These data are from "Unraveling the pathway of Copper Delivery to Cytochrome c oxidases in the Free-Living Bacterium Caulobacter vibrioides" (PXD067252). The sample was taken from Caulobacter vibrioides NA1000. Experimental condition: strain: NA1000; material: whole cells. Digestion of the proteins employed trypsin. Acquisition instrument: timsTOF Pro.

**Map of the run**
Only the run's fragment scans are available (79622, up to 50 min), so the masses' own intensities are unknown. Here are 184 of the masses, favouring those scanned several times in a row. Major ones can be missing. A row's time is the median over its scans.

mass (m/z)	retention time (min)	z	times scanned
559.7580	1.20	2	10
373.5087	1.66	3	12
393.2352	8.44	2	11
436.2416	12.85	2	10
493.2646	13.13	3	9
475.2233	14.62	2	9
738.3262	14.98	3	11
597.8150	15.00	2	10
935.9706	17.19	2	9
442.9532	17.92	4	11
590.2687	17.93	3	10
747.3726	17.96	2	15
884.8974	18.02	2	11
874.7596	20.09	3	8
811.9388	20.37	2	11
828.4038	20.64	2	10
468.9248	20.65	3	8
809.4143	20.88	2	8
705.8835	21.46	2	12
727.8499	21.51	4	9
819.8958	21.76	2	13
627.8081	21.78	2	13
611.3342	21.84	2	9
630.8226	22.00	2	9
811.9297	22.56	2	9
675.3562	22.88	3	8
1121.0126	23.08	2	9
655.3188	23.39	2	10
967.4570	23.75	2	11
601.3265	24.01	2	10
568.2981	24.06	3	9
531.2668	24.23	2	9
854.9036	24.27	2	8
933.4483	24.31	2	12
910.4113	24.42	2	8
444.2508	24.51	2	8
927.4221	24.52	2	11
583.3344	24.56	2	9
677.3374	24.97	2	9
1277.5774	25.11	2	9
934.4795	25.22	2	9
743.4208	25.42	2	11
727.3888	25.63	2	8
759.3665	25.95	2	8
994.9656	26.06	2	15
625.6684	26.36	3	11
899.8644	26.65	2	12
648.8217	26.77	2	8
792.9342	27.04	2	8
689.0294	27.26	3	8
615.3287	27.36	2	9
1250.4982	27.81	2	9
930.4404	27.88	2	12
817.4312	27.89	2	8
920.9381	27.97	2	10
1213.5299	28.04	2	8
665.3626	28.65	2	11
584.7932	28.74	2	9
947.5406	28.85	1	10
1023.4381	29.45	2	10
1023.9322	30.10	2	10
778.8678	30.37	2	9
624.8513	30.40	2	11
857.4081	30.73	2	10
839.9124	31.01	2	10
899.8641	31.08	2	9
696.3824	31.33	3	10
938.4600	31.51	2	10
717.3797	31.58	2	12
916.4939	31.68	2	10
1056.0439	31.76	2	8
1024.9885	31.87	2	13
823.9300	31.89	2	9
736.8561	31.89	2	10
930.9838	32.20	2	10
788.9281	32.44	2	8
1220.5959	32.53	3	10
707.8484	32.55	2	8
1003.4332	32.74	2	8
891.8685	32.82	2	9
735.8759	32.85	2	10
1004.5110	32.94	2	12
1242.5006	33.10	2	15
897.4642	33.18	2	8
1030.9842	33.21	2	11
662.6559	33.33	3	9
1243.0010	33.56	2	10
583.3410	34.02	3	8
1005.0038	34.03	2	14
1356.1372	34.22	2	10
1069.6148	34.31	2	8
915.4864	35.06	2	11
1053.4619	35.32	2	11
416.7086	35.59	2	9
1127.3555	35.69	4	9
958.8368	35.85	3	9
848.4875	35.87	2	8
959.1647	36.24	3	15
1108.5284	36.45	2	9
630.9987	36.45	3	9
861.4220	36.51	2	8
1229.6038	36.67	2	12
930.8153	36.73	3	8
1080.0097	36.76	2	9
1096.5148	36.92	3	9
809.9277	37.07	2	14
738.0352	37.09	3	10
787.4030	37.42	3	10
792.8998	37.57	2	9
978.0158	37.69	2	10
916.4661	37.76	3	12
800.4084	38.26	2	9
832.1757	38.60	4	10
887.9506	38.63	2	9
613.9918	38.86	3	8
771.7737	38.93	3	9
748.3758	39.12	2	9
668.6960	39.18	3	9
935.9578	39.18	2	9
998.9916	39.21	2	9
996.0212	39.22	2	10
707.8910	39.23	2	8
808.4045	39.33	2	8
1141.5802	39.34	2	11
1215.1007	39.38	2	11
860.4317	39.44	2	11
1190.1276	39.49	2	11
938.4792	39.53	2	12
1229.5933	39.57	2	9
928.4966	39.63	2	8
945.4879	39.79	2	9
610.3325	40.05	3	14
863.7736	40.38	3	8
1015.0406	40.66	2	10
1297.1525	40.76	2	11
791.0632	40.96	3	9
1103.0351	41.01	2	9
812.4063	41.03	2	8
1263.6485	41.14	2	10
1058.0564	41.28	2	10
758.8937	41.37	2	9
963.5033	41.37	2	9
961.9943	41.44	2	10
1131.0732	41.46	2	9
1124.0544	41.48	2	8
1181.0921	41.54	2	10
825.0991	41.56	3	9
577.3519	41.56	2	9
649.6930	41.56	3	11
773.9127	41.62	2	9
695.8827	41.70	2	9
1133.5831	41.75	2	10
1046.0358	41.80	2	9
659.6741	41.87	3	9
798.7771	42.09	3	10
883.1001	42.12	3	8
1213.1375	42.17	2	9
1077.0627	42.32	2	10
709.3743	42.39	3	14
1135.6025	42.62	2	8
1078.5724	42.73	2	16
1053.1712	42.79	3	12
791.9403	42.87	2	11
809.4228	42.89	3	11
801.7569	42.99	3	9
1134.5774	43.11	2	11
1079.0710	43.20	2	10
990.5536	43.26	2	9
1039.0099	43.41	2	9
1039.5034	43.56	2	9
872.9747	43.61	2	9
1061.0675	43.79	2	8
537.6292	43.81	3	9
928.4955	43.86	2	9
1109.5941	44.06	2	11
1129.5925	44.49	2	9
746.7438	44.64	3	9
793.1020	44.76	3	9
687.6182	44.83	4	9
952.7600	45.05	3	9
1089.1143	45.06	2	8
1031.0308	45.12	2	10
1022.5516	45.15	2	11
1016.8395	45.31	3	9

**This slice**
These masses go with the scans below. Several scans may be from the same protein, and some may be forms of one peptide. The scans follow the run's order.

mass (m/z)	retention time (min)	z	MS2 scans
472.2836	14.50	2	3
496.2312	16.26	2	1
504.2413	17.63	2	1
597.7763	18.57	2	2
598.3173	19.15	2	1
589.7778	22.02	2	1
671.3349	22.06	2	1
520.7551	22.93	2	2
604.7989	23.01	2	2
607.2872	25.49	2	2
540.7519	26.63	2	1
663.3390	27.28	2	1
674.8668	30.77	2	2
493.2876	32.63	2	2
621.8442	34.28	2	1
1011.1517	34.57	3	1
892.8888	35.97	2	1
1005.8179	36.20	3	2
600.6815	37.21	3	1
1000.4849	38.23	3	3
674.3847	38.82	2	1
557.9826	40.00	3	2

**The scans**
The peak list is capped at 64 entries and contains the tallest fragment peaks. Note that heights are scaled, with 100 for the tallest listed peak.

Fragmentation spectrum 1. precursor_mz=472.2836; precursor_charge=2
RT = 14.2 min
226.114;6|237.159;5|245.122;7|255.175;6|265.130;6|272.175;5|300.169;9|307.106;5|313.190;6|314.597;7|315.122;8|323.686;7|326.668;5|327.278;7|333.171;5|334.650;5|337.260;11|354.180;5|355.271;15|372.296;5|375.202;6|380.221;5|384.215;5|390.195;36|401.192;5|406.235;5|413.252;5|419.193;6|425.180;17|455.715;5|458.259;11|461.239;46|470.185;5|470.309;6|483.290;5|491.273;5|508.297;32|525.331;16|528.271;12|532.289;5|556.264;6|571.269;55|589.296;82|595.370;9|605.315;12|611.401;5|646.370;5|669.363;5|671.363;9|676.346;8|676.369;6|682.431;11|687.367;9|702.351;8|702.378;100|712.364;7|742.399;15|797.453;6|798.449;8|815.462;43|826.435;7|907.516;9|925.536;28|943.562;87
Labelled peaks:
333.171 y3 +ADK
390.195 y4 +G
461.239 y5 +A
589.296 y6 +Q
702.378 y7 +I
815.462 y8 +L
355.271 b3 +KLI
682.431 b7
797.453 b8 +D
798.449 y8-NH3
337.260 b3-H2O
327.278 a3
943.562 precursor
Likeliest peptide: KLIQAGADK
Reliability: very strong, 99%
Next best: none found
Source protein: Potassium channel protein (CCNA_01688, A0A0H3CA15)

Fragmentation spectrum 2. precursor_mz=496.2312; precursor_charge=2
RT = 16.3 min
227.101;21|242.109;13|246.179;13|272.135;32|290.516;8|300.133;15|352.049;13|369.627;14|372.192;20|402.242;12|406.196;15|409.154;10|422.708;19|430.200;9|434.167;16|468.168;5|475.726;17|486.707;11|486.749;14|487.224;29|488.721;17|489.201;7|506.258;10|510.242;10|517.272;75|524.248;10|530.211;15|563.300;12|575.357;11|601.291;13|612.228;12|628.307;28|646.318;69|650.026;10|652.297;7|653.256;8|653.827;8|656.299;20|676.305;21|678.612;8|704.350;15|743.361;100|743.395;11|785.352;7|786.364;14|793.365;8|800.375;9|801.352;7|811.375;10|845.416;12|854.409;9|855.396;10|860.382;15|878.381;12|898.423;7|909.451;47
Labelled peaks:
402.242 y3 +LNR
517.272 y4 +D
646.318 y5 +E
743.361 y6 +P
372.192 y6^2+
422.708 y7^2+ +T
272.135 y2-NH3
628.307 y5-H2O
487.224 precursor-H2O^2+
Likeliest peptide: M(+15.99)TPEDLNR
Reliability: very strong, 99%
Next best: none found
Source protein: Efflux pump membrane transporter (acrB2, A0A0H3C4R5)

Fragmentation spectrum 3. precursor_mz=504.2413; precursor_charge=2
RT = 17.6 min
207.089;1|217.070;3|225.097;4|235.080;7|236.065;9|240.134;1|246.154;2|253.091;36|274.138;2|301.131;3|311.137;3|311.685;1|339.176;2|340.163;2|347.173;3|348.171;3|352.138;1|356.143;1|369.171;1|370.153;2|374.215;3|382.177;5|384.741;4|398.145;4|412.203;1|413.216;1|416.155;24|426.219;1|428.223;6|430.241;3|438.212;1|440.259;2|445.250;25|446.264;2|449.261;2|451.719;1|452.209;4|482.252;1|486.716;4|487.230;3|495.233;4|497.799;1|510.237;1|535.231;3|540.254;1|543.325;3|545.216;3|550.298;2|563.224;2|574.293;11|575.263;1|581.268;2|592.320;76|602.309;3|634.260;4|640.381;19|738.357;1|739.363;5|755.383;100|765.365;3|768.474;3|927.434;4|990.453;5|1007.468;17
Labelled peaks:
246.154 y2 +AR
374.215 y3 +Q
445.250 y4 +A
592.320 y5 +F
755.383 y6 +Y
253.091 b2 +DH
416.155 b3 +Y
563.224 b4 +F
634.260 b5 +A
428.223 y4-NH3
738.357 y6-NH3
438.212 y7-NH3^2+
235.080 b2-H2O
398.145 b3-H2O
545.216 b4-H2O
225.097 a2
535.231 a4
495.233 precursor-H2O^2+
1007.468 precursor
301.131 int HY
311.137 int YF
347.173 int FAQ
382.177 int YFA
510.237 int YFAQ
Likeliest peptide: DHYFAQAR
Reliability: very strong, 99%
Next best: none found
Source protein: Replicative DNA helicase (CCNA_01737, A0A0H3C7A8)

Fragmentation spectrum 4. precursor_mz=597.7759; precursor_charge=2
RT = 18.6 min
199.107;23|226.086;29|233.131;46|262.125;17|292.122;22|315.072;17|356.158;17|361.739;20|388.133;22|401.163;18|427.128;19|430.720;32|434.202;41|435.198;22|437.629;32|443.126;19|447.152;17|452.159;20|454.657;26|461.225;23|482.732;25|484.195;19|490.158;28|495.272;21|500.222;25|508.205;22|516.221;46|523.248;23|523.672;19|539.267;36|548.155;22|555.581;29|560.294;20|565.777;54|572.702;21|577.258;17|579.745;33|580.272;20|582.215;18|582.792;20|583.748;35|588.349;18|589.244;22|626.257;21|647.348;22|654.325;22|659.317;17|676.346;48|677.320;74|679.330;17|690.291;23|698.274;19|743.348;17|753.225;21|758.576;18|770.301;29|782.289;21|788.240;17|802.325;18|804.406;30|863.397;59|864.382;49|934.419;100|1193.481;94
Labelled peaks:
434.202 y4
677.320 y7 +SGV
863.397 y9 +DA
934.419 y10 +A
659.317 y7-H2O
500.222 b5-H2O
743.348 b8-H2O
233.131 a2
565.777 precursor-CH4SO^2+
Likeliest peptide: M(+15.99)LADASGVSGDR
Reliability: strong, 90%
Next best: none found
Source protein: Replicative DNA helicase (CCNA_01737, A0A0H3C7A8)

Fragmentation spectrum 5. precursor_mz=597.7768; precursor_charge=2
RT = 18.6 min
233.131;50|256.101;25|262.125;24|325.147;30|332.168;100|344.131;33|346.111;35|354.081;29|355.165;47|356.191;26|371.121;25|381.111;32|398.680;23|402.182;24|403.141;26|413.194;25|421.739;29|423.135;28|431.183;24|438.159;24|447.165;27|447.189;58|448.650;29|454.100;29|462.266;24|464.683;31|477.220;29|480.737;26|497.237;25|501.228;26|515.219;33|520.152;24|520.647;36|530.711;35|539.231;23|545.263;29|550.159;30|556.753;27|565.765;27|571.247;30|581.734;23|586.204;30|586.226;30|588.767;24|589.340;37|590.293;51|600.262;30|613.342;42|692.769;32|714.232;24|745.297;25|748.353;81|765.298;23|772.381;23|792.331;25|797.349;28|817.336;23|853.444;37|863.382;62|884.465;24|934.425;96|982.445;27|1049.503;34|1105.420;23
Labelled peaks:
590.293 y6
748.353 y8 +AS
863.382 y9 +D
934.425 y10 +A
332.168 b3 +M(+15.99)LA
447.189 b4 +D
233.131 a2
588.767 precursor-H2O^2+
Likeliest peptide: M(+15.99)LADASGVSGDR
Reliability: strong, 90%
Next best: none found
Source protein: Replicative DNA helicase (CCNA_01737, A0A0H3C7A8)

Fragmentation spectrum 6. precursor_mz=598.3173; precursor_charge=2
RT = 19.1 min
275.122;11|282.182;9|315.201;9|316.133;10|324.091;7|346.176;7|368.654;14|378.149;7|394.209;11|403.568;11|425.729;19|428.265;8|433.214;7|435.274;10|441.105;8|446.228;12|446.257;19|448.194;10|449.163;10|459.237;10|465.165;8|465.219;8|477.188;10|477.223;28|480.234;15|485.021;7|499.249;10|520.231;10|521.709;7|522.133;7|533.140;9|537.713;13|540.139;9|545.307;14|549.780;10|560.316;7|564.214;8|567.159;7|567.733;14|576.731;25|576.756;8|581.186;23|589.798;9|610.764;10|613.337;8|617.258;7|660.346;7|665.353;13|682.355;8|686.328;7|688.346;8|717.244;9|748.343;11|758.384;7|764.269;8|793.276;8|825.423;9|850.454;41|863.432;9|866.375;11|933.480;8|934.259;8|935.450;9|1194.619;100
Labelled peaks:
545.307 y5
682.355 y6 +H
850.454 y8 +PA
425.729 y8^2+
499.249 y9^2+ +M(+15.99)
346.176 b3 +VVM(+15.99)
282.182 b3-CH4SO
589.798 precursor-NH3^2+
Likeliest peptide: VVM(+15.99)PAHIGAER
Reliability: strong, 90%
Next best: none found
Source protein: Potassium channel protein (CCNA_01688, A0A0H3CA15)

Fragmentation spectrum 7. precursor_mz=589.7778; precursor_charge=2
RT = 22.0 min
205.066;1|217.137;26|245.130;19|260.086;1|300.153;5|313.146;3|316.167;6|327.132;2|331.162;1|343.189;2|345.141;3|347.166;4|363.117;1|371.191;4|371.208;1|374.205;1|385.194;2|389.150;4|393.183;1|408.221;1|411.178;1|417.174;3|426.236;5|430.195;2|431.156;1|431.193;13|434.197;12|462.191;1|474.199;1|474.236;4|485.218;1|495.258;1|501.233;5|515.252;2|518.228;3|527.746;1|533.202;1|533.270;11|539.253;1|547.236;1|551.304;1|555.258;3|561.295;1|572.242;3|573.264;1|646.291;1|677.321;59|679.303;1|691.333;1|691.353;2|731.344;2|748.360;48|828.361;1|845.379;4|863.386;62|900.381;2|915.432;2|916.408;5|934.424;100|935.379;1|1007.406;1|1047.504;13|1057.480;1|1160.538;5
Compared with scan 4, this peptide measures about 16.00 Da lighter. Shared peaks include that scan's y4, y7, y9 and y10.
Labelled peaks:
347.166 y3 +GDR
434.197 y4 +S
533.270 y5 +V
677.321 y7 +SG
748.360 y8 +A
863.386 y9 +D
934.424 y10 +A
1047.504 y11 +L
245.130 b2 +ML
316.167 b3 +A
431.193 b4 +D
646.291 b7 +ASG
417.174 y4-NH3
515.252 y5-H2O
573.264 y6-NH3
731.344 y8-NH3
845.379 y9-H2O
916.408 y10-H2O
217.137 a2
260.086 int SGD
300.153 int LAD
331.162 int SGVS
345.141 int ADAS
371.191 int LADA
Likeliest peptide: MLADASGVSGDR
Reliability: very strong, 99%
Next best: none found
Source protein: Replicative DNA helicase (CCNA_01737, A0A0H3C7A8)

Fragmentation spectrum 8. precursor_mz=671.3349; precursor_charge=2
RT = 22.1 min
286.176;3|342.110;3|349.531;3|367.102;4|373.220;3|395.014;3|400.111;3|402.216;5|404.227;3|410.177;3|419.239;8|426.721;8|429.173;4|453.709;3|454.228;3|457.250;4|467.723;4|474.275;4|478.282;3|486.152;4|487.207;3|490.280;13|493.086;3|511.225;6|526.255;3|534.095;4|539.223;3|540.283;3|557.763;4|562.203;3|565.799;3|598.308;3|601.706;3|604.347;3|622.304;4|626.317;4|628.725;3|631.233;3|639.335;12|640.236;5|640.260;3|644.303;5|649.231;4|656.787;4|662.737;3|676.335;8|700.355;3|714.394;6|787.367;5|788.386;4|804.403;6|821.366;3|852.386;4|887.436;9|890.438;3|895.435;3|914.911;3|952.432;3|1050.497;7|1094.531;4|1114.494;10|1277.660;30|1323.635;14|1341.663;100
Labelled peaks:
419.239 y3 +PFR
490.280 y4 +A
676.335 y6 +AD
804.403 y7 +Q
1114.494 y9 +YM(+15.99)
557.763 y9^2+
852.386 b7
402.216 y3-NH3
787.367 y7-NH3
887.436 y8-CH4SO
1050.497 y9-CH4SO
373.220 b3-H2O
453.709 b8-NH3^2+
639.335 precursor-CH4SO^2+
1341.663 precursor
Likeliest peptide: KVYM(+15.99)QADAPFR
Reliability: very strong, 99%
Next best: none found
Source protein: Efflux pump membrane transporter (acrB2, A0A0H3C4R5)

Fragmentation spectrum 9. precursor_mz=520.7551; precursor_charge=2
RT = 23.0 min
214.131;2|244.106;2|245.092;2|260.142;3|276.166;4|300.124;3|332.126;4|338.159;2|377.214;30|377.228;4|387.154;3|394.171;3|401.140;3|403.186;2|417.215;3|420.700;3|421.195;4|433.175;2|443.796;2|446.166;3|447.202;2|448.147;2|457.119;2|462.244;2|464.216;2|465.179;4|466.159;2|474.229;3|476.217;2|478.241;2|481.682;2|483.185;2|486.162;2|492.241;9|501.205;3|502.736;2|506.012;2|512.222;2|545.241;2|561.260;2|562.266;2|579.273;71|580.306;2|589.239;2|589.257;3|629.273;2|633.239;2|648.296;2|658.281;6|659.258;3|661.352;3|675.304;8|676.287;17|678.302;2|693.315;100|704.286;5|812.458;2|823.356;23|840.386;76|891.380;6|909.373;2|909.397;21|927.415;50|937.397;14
Labelled peaks:
276.166 y2 +TR
377.214 y3 +T
492.241 y4 +D
579.273 y5 +S
693.315 y6 +N
840.386 y7 +F
420.700 y7^2+
927.415 y8 +S
464.216 y8^2+
474.229 y4-H2O
561.260 y5-H2O
675.304 y6-H2O
676.287 y6-NH3
338.159 y6-H2O^2+
823.356 y7-NH3
909.397 y8-H2O
Likeliest peptide: LSFNSDTTR
Reliability: very strong, 99%
Next best: none found
Source protein: Replicative DNA helicase (CCNA_01737, A0A0H3C7A8)

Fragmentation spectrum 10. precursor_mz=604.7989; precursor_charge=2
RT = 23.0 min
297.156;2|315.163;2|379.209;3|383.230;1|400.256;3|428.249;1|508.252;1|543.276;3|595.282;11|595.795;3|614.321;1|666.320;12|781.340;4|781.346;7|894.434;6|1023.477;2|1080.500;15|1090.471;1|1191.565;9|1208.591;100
Labelled peaks:
379.209 y3 +FGR
508.252 y4 +E
595.282 y5 +S
666.320 y6 +A
781.346 y7 +D
894.434 y8 +I
1023.477 y9 +E
1080.500 y10 +G
315.163 b3 +KGE
428.249 b4 +I
543.276 b5 +D
614.321 b6 +A
297.156 b3-H2O
400.256 a4
595.795 precursor-H2O^2+
1208.591 precursor
Likeliest peptide: KGEIDASEFGR
Reliability: very strong, 99%
Next best: none found
Source protein: Replicative DNA helicase (CCNA_01737, A0A0H3C7A8)

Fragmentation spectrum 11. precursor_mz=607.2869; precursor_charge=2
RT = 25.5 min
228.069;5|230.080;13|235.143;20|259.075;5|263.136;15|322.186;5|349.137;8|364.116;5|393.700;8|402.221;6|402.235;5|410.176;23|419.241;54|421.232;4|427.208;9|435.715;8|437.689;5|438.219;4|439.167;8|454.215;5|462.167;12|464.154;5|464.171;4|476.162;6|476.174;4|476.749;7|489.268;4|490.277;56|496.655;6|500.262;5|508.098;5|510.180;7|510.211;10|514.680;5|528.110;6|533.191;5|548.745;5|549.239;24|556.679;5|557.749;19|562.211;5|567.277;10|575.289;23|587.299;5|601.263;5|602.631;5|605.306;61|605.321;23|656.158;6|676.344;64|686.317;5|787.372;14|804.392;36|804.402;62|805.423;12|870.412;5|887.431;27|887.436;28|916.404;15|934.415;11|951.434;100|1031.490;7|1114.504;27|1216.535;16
Against scan 8, the neutral mass is about 128.10 Da lighter. The peaks in common include scan 8's y3, y4, y6, y7, y9 and y9^2+.
Labelled peaks:
322.186 y2 +FR
419.241 y3 +P
490.277 y4 +A
605.306 y5 +D
676.344 y6 +A
804.402 y7 +Q
951.434 y8 +M(+15.99)
1114.504 y9 +Y
557.749 y9^2+
263.136 b2 +VY
410.176 b3 +M(+15.99)
587.299 y5-H2O
787.372 y7-NH3
393.700 y7-H2O^2+
887.436 y8-CH4SO
934.415 y8-NH3
548.745 y9-H2O^2+
549.239 y9-NH3^2+
235.143 a2
575.289 precursor-CH4SO^2+
439.167 int YM(+15.99)Q
462.167 int M(+15.99)QAD
Likeliest peptide: VYM(+15.99)QADAPFR
Reliability: very strong, 99%
Next best: none found
Source protein: Efflux pump membrane transporter (acrB2, A0A0H3C4R5)

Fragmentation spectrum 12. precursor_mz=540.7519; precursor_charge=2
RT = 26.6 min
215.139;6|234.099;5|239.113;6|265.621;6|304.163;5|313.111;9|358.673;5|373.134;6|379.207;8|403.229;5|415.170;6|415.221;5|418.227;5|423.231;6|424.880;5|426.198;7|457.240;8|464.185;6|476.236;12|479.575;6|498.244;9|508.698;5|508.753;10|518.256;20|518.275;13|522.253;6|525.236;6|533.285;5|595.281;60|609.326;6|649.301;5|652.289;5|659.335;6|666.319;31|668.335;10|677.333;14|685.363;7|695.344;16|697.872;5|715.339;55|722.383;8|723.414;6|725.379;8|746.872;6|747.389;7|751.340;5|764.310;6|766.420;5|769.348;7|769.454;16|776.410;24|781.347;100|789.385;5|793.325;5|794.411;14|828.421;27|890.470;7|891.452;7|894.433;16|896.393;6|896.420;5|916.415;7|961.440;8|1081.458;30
Compared with scan 10, the neutral mass is about 128.09 Da lighter. Recurring here: scan 10's y3, y5, y6, y7 and y8.
Labelled peaks:
379.207 y3 +FGR
595.281 y5 +SE
666.319 y6 +A
781.347 y7 +D
894.433 y8 +I
649.301 y6-NH3
764.310 y7-NH3
Likeliest peptide: GEIDASEFGR
Reliability: very strong, 99%
Next best: none found
Source protein: Replicative DNA helicase (CCNA_01737, A0A0H3C7A8)

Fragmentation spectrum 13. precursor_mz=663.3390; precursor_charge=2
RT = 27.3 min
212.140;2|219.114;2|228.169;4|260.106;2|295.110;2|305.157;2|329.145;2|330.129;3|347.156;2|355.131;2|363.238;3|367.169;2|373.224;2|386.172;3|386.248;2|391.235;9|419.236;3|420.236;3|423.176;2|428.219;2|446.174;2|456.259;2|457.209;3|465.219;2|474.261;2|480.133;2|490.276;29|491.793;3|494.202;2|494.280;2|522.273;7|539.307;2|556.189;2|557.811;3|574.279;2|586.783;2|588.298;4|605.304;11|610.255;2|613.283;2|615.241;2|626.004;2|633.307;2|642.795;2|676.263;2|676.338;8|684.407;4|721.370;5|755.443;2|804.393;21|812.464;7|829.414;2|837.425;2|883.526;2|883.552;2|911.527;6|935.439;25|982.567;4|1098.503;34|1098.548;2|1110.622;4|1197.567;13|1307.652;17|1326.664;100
Against scan 8, this peptide measures about 15.99 Da lighter. Recurring here: that scan's y3, y4, y6 and y7. Shifted by that mass: scan 8's y9 to 1098.503.
Labelled peaks:
419.236 y3 +PFR
490.276 y4 +A
605.304 y5 +D
676.338 y6 +A
804.393 y7 +Q
935.439 y8 +M
1098.503 y9 +Y
1197.567 y10 +V
228.169 b2 +KV
391.235 b3 +Y
522.273 b4 +M
721.370 b6 +QA
305.157 y2-NH3
373.224 b3-H2O
633.307 b5-NH3
363.238 a3
494.280 a4
260.106 int MQ
295.110 int YM
Likeliest peptide: KVYMQADAPFR
Reliability: very strong, 99%
Next best: none found
Source protein: Efflux pump membrane transporter (acrB2, A0A0H3C4R5)

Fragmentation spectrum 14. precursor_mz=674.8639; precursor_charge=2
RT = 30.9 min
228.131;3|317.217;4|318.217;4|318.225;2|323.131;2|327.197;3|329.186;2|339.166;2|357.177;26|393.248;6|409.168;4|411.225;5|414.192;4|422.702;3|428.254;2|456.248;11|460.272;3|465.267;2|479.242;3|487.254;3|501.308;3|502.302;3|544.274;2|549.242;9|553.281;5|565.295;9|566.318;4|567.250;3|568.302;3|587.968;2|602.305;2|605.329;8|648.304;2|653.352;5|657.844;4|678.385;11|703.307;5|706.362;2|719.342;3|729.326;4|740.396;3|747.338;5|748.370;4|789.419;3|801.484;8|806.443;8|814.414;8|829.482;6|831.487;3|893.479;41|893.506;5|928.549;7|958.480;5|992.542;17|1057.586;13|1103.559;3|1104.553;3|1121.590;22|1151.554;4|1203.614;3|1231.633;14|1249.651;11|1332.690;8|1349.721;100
Labelled peaks:
317.217 y3 +GLK
565.295 y5 +TM(+15.99)
678.385 y6 +I
806.443 y7 +Q
893.479 y8 +S
992.542 y9 +V
1121.590 y10 +E
1249.651 y11 +Q
228.131 b2 +VQ
357.177 b3 +E
456.248 b4 +V
789.419 y7-NH3
829.482 y8-CH4SO
928.549 y9-CH4SO
1057.586 y10-CH4SO
1103.559 y10-H2O
1104.553 y10-NH3
1231.633 y11-H2O
339.166 b3-H2O
329.186 a3
Likeliest peptide: VQEVSQITM(+15.99)GLK
Reliability: very strong, 99%
Next best: none found
Source protein: Replicative DNA helicase (CCNA_01737, A0A0H3C7A8)

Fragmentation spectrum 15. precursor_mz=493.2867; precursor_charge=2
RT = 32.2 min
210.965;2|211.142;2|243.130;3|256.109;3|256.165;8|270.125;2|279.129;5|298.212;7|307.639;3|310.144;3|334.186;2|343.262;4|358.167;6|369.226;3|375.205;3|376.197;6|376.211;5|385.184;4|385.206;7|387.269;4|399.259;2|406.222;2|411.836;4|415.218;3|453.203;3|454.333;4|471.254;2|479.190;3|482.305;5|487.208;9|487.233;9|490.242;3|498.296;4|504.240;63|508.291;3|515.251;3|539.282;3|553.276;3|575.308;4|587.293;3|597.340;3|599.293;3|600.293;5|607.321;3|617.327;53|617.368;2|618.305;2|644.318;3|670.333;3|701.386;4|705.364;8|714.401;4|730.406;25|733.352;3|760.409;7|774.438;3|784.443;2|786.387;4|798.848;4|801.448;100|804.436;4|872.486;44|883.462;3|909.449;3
Labelled peaks:
375.205 y3 +AER
504.240 y4 +E
617.327 y5 +L
730.406 y6 +L
801.448 y7 +A
872.486 y8 +A
256.165 b3 +LAA
358.167 y3-NH3
487.208 y4-NH3
600.293 y5-NH3
298.212 int ALL
Likeliest peptide: LAALLEAER
Reliability: very strong, 99%
Next best: none found
Source protein: Deacetylase (CCNA_03763, A0A0H3CD28)

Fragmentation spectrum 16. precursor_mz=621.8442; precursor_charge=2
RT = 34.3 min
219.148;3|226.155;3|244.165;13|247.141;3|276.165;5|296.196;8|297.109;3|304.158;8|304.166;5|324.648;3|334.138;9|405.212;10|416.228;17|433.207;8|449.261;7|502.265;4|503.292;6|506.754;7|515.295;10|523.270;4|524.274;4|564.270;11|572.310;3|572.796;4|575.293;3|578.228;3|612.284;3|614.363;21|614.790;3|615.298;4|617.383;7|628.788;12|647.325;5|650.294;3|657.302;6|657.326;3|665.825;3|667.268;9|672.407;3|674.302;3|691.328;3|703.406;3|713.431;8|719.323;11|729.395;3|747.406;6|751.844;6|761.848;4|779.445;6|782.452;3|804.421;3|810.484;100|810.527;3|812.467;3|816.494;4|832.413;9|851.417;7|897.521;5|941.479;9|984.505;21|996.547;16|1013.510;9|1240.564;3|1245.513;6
Labelled peaks:
416.228 y4
515.295 y5 +V
614.363 y6 +V
713.431 y7 +V
810.484 y8 +P
996.547 y10 +GE
572.310 y11^2+ +F
247.141 b2 +VF
304.166 b3 +G
433.207 b4 +E
219.148 a2
405.212 a4
296.196 int PVV
334.138 int FGE
Likeliest peptide: VFGEPVVVPSGR
Reliability: very strong, 99%
Next best: none found
Source protein: Uncharacterized protein (CCNA_02523, A0A0H3CA02)

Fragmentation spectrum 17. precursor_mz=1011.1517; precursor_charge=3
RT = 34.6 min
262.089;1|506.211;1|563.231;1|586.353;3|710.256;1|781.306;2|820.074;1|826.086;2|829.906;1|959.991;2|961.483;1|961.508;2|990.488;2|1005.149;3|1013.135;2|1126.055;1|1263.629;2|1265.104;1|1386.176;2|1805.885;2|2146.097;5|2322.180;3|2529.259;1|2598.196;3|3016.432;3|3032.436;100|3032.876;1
Labelled peaks:
586.353 y5
1126.055 y21^2+
2322.180 y22 +A
1263.629 y24^2+ +GM(+15.99)
262.089 b2 +NM(+15.99)
506.211 b4 +ML
563.231 b5 +G
710.256 b6 +M(+15.99)
781.306 b7 +A
2146.097 y20-H2O
1005.149 precursor-H2O^3+
Likeliest peptide: NM(+15.99)MLGM(+15.99)ASQDPSLVGVRPNGQDDTPQLK
Reliability: weak, 55%
Next best: NMM(+15.99)LGM(+15.99)ASQDPSLVGVRPNGQDDTPQLK (very weak, 5%)
Source protein: Efflux pump membrane transporter (acrB2, A0A0H3C4R5), if the peptide is right

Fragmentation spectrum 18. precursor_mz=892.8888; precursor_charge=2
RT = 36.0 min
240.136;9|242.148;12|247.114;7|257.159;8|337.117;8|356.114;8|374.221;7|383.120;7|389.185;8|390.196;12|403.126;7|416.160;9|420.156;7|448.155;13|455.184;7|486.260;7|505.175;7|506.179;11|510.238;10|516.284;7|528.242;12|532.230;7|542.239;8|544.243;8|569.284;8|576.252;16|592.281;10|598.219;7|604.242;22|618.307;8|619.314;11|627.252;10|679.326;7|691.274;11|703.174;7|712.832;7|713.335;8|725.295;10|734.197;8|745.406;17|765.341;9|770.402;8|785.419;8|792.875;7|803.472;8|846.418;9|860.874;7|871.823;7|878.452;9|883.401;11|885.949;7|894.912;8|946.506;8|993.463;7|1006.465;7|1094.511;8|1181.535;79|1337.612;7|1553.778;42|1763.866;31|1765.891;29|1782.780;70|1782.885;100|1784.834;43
Labelled peaks:
390.196 y3 +DQK
618.307 y5 +DL
765.341 y6 +M(+15.99)
993.463 y8 +DL
1094.511 y9 +T
1181.535 y10 +S
1337.612 y12 +GV
712.832 y13^2+ +S
448.155 b5
505.175 b6 +G
604.242 b7 +V
691.274 b8 +S
257.159 y2-H2O
486.260 y4-NH3
420.156 a5
713.335 y13^2+ iso1
Likeliest peptide: DGGMSGVSTDLM(+15.99)DLDQK
Reliability: very strong, 99%
Next best: none found
Source protein: Replicative DNA helicase (CCNA_01737, A0A0H3C7A8)

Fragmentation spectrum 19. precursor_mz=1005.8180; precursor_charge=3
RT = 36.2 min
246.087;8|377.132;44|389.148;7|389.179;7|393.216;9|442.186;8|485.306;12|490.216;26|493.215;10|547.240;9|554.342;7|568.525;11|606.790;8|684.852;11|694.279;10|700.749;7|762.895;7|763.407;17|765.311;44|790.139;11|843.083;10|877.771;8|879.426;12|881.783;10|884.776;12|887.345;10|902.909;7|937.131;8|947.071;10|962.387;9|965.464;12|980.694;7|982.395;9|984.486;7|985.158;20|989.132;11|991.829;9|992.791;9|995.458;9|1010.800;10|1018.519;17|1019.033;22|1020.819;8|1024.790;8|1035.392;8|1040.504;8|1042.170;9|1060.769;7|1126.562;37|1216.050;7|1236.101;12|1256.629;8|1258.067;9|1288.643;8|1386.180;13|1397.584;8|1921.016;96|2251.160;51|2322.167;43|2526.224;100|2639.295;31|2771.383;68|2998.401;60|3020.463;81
Labelled peaks:
485.306 y4
606.790 y11^2+
684.852 y12^2+ +R
762.895 y14^2+ +GV
1921.016 y18
1018.519 y19^2+ +D
2251.160 y21 +SQ
2322.167 y22 +A
2526.224 y24 +GM(+15.99)
2639.295 y25 +L
246.087 b2 +NM
377.132 b3 +M
490.216 b4 +L
547.240 b5 +G
694.279 b6 +M(+15.99)
765.311 b7 +A
962.387 b9-H2O
984.486 precursor-CH4SO^3+
Likeliest peptide: NMMLGM(+15.99)ASQDPSLVGVRPNGQDDTPQLK
Reliability: strong, 90%
Next best: none found
Source protein: Efflux pump membrane transporter (acrB2, A0A0H3C4R5)

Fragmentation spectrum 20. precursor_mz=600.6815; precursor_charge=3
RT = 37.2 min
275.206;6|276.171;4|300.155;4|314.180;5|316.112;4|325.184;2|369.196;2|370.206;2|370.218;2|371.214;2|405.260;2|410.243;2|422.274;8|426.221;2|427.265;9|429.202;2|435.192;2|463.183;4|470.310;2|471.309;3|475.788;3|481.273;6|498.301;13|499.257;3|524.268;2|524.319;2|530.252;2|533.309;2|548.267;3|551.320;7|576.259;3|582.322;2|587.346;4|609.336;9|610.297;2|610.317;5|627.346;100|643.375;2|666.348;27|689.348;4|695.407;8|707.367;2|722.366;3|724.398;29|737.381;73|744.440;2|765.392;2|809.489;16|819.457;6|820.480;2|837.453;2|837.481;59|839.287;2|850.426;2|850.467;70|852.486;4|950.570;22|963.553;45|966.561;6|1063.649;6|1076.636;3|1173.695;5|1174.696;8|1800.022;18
Labelled peaks:
275.206 y2 +KK
422.274 y3 +F
551.320 y4 +E
666.348 y5 +D
737.381 y6 +A
369.196 y6^2+
850.467 y7 +L
963.553 y8 +L
1076.636 y9 +I
1173.695 y10 +P
587.346 y10^2+
314.180 b3 +KGQ
427.265 b4 +L
498.301 b5 +A
627.346 b6 +E
724.398 b7 +P
837.481 b8 +I
950.570 b9 +L
475.788 b9^2+
1063.649 b10 +L
533.309 y4-H2O
410.243 b4-NH3
481.273 b5-NH3
609.336 b6-H2O
610.317 b6-NH3
707.367 b7-NH3
819.457 b8-H2O
470.310 a5
809.489 a8
1800.022 precursor
276.171 int FK
300.155 int LAD
316.112 int ADE
370.206 int GQLA
463.183 int ADEF
Likeliest peptide: KGQLAEPILLADEFKK
Reliability: very strong, 99%
Next best: none found
Source protein: Replicative DNA helicase (CCNA_01737, A0A0H3C7A8)

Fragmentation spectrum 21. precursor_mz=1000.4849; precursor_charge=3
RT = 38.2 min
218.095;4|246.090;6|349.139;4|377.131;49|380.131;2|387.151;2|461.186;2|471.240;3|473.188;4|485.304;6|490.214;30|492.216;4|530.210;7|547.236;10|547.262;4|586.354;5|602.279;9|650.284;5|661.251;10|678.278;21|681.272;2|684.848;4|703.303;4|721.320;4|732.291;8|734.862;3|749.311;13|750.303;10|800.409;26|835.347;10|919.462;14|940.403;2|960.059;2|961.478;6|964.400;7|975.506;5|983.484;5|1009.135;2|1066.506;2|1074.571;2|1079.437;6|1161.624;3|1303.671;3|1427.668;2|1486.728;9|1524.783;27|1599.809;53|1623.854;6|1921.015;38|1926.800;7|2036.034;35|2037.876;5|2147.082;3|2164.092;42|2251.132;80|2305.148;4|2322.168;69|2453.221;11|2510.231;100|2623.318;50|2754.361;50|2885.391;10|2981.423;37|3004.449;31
Compared with scan 19, this peptide measures about 16.00 Da lighter. Recurring here: scan 19's b3, b4, b5, y4, y12^2+, y18, y21 and y22. Moved by the same mass: scan 19's b6 to 678.278, b7 to 749.311, y24 to 2510.231, y25 to 2623.318.
Labelled peaks:
485.304 y4
586.354 y5 +T
684.848 y12^2+
1524.783 y14 +GV
1623.854 y15 +V
1921.015 y18 +PSL
2036.034 y19 +D
2164.092 y20 +Q
2251.132 y21 +S
2322.168 y22 +A
2453.221 y23 +M
2510.231 y24 +G
2623.318 y25 +L
2754.361 y26 +M
2885.391 y27 +M
246.090 b2 +NM
377.131 b3 +M
490.214 b4 +L
547.236 b5 +G
678.278 b6 +M
749.311 b7 +A
964.400 b9 +SQ
1079.437 b10 +D
983.484 y9-H2O
2147.082 y20-NH3
2305.148 y22-NH3
473.188 b4-NH3
530.210 b5-NH3
661.251 b6-NH3
732.291 b7-NH3
218.095 a2
349.139 a3
650.284 a6
721.320 a7
Likeliest peptide: NMMLGMASQDPSLVGVRPNGQDDTPQLK
Reliability: very strong, 99%
Next best: none found
Source protein: Efflux pump membrane transporter (acrB2, A0A0H3C4R5)

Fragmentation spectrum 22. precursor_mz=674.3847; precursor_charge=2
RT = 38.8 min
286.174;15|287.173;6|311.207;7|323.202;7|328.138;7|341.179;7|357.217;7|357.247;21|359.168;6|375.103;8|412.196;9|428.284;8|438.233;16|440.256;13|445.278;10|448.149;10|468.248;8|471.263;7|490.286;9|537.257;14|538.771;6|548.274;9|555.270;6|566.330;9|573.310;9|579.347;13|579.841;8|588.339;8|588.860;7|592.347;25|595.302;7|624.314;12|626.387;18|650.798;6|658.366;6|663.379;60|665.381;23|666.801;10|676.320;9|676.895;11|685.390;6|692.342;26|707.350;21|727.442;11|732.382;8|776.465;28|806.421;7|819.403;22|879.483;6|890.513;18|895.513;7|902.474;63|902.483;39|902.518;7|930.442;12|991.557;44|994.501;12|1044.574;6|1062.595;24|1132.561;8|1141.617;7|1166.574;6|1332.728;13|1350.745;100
Labelled peaks:
445.278 y4
592.347 y5 +F
663.379 y6 +A
776.465 y7 +I
890.513 y8 +N
991.557 y9 +T
1062.595 y10 +A
588.339 y11^2+ +L
286.174 b3 +TAL
357.217 b4 +A
685.390 b7 +TNI
1044.574 y10-H2O
579.347 y11-H2O^2+
579.841 y11-NH3^2+
440.256 b5-H2O
555.270 b6-NH3
665.381 precursor-H2O^2+
Likeliest peptide: TALATNIAFNIAK
Reliability: very strong, 99%
Next best: none found
Source protein: Replicative DNA helicase (CCNA_01737, A0A0H3C7A8)

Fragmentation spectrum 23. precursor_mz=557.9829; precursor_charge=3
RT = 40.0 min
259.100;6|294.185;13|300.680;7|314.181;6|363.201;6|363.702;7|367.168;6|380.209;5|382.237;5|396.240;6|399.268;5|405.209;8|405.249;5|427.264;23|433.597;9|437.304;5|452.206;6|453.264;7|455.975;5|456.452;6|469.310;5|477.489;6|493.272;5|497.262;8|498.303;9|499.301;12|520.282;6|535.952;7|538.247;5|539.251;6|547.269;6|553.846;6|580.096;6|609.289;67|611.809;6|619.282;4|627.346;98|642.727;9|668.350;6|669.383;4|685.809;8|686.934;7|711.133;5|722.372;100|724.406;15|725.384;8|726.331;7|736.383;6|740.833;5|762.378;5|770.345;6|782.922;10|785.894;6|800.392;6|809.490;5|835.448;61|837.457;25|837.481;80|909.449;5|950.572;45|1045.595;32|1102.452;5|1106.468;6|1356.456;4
Relative to scan 20, this peptide measures about 128.10 Da lighter. Recurring here: scan 20's b3, b4, b5, b6, b7, b8 and b9. Moved by the same mass: scan 20's y3 to 294.185 (y2 here), y5 to 538.247 (y4 here), y6 to 609.289 (y5 here), y7 to 722.372 (y6 here), y8 to 835.448 (y7 here).
Labelled peaks:
294.185 y2 +FK
538.247 y4 +DE
609.289 y5 +A
722.372 y6 +L
835.448 y7 +L
1045.595 y9 +PI
314.181 b3 +KGQ
427.264 b4 +L
498.303 b5 +A
627.346 b6 +E
724.406 b7 +P
837.481 b8 +I
950.572 b9 +L
405.209 y3-H2O
399.268 a4
809.490 a8
Likeliest peptide: KGQLAEPILLADEFK
Reliability: very strong, 99%
Next best: none found
Source protein: Replicative DNA helicase (CCNA_01737, A0A0H3C7A8)

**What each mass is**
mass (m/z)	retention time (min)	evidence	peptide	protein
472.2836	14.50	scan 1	KLIQAGADK	Potassium channel protein (A0A0H3CA15)
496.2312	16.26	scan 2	M(+15.99)TPEDLNR	acrB2
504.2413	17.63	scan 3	DHYFAQAR	Replicative DNA helicase (A0A0H3C7A8)
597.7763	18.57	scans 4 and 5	M(+15.99)LADASGVSGDR	Replicative DNA helicase (A0A0H3C7A8)
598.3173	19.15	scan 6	VVM(+15.99)PAHIGAER	Potassium channel protein (A0A0H3CA15)
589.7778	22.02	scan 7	MLADASGVSGDR	Replicative DNA helicase (A0A0H3C7A8)
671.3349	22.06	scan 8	KVYM(+15.99)QADAPFR	acrB2
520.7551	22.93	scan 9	LSFNSDTTR	Replicative DNA helicase (A0A0H3C7A8)
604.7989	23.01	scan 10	KGEIDASEFGR	Replicative DNA helicase (A0A0H3C7A8)
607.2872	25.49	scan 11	VYM(+15.99)QADAPFR	acrB2
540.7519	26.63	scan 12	GEIDASEFGR	Replicative DNA helicase (A0A0H3C7A8)
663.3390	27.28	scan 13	KVYMQADAPFR	acrB2
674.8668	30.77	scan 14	VQEVSQITM(+15.99)GLK	Replicative DNA helicase (A0A0H3C7A8)
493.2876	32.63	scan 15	LAALLEAER	Deacetylase (A0A0H3CD28)
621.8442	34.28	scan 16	VFGEPVVVPSGR	Uncharacterized protein (A0A0H3CA02)
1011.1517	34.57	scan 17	NM(+15.99)MLGM(+15.99)ASQDPSLVGVRPNGQDDTPQLK (uncertain)	acrB2, if the peptide is right
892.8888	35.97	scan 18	DGGMSGVSTDLM(+15.99)DLDQK	Replicative DNA helicase (A0A0H3C7A8)
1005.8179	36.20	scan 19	NMMLGM(+15.99)ASQDPSLVGVRPNGQDDTPQLK	acrB2
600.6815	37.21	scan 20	KGQLAEPILLADEFKK	Replicative DNA helicase (A0A0H3C7A8)
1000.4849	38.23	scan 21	NMMLGMASQDPSLVGVRPNGQDDTPQLK	acrB2
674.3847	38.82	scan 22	TALATNIAFNIAK	Replicative DNA helicase (A0A0H3C7A8)
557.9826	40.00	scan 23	KGQLAEPILLADEFK	Replicative DNA helicase (A0A0H3C7A8)

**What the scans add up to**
- Scans 1 and 6: 2 peptides of Potassium channel protein (CCNA_01688, A0A0H3CA15). These scans cover residues 224-243 of its 347 residues.
- Scans 2, 8, 11, 13, 19 and 21: 4 peptides of Efflux pump membrane transporter (acrB2, A0A0H3C4R5). These scans cover residues 700-727 and 769-787 of its 1051 residues. Scan 17 may belong here too.
- Scans 3, 4, 5, 7, 9, 10, 12, 14, 18, 20, 22 and 23: 10 peptides of Replicative DNA helicase (CCNA_01737, A0A0H3C7A8). These scans cover residues 75-90, 198-214, 235-247, 283-294, 297-307, 369-380, 479-487 and 494-501 of its 507 residues.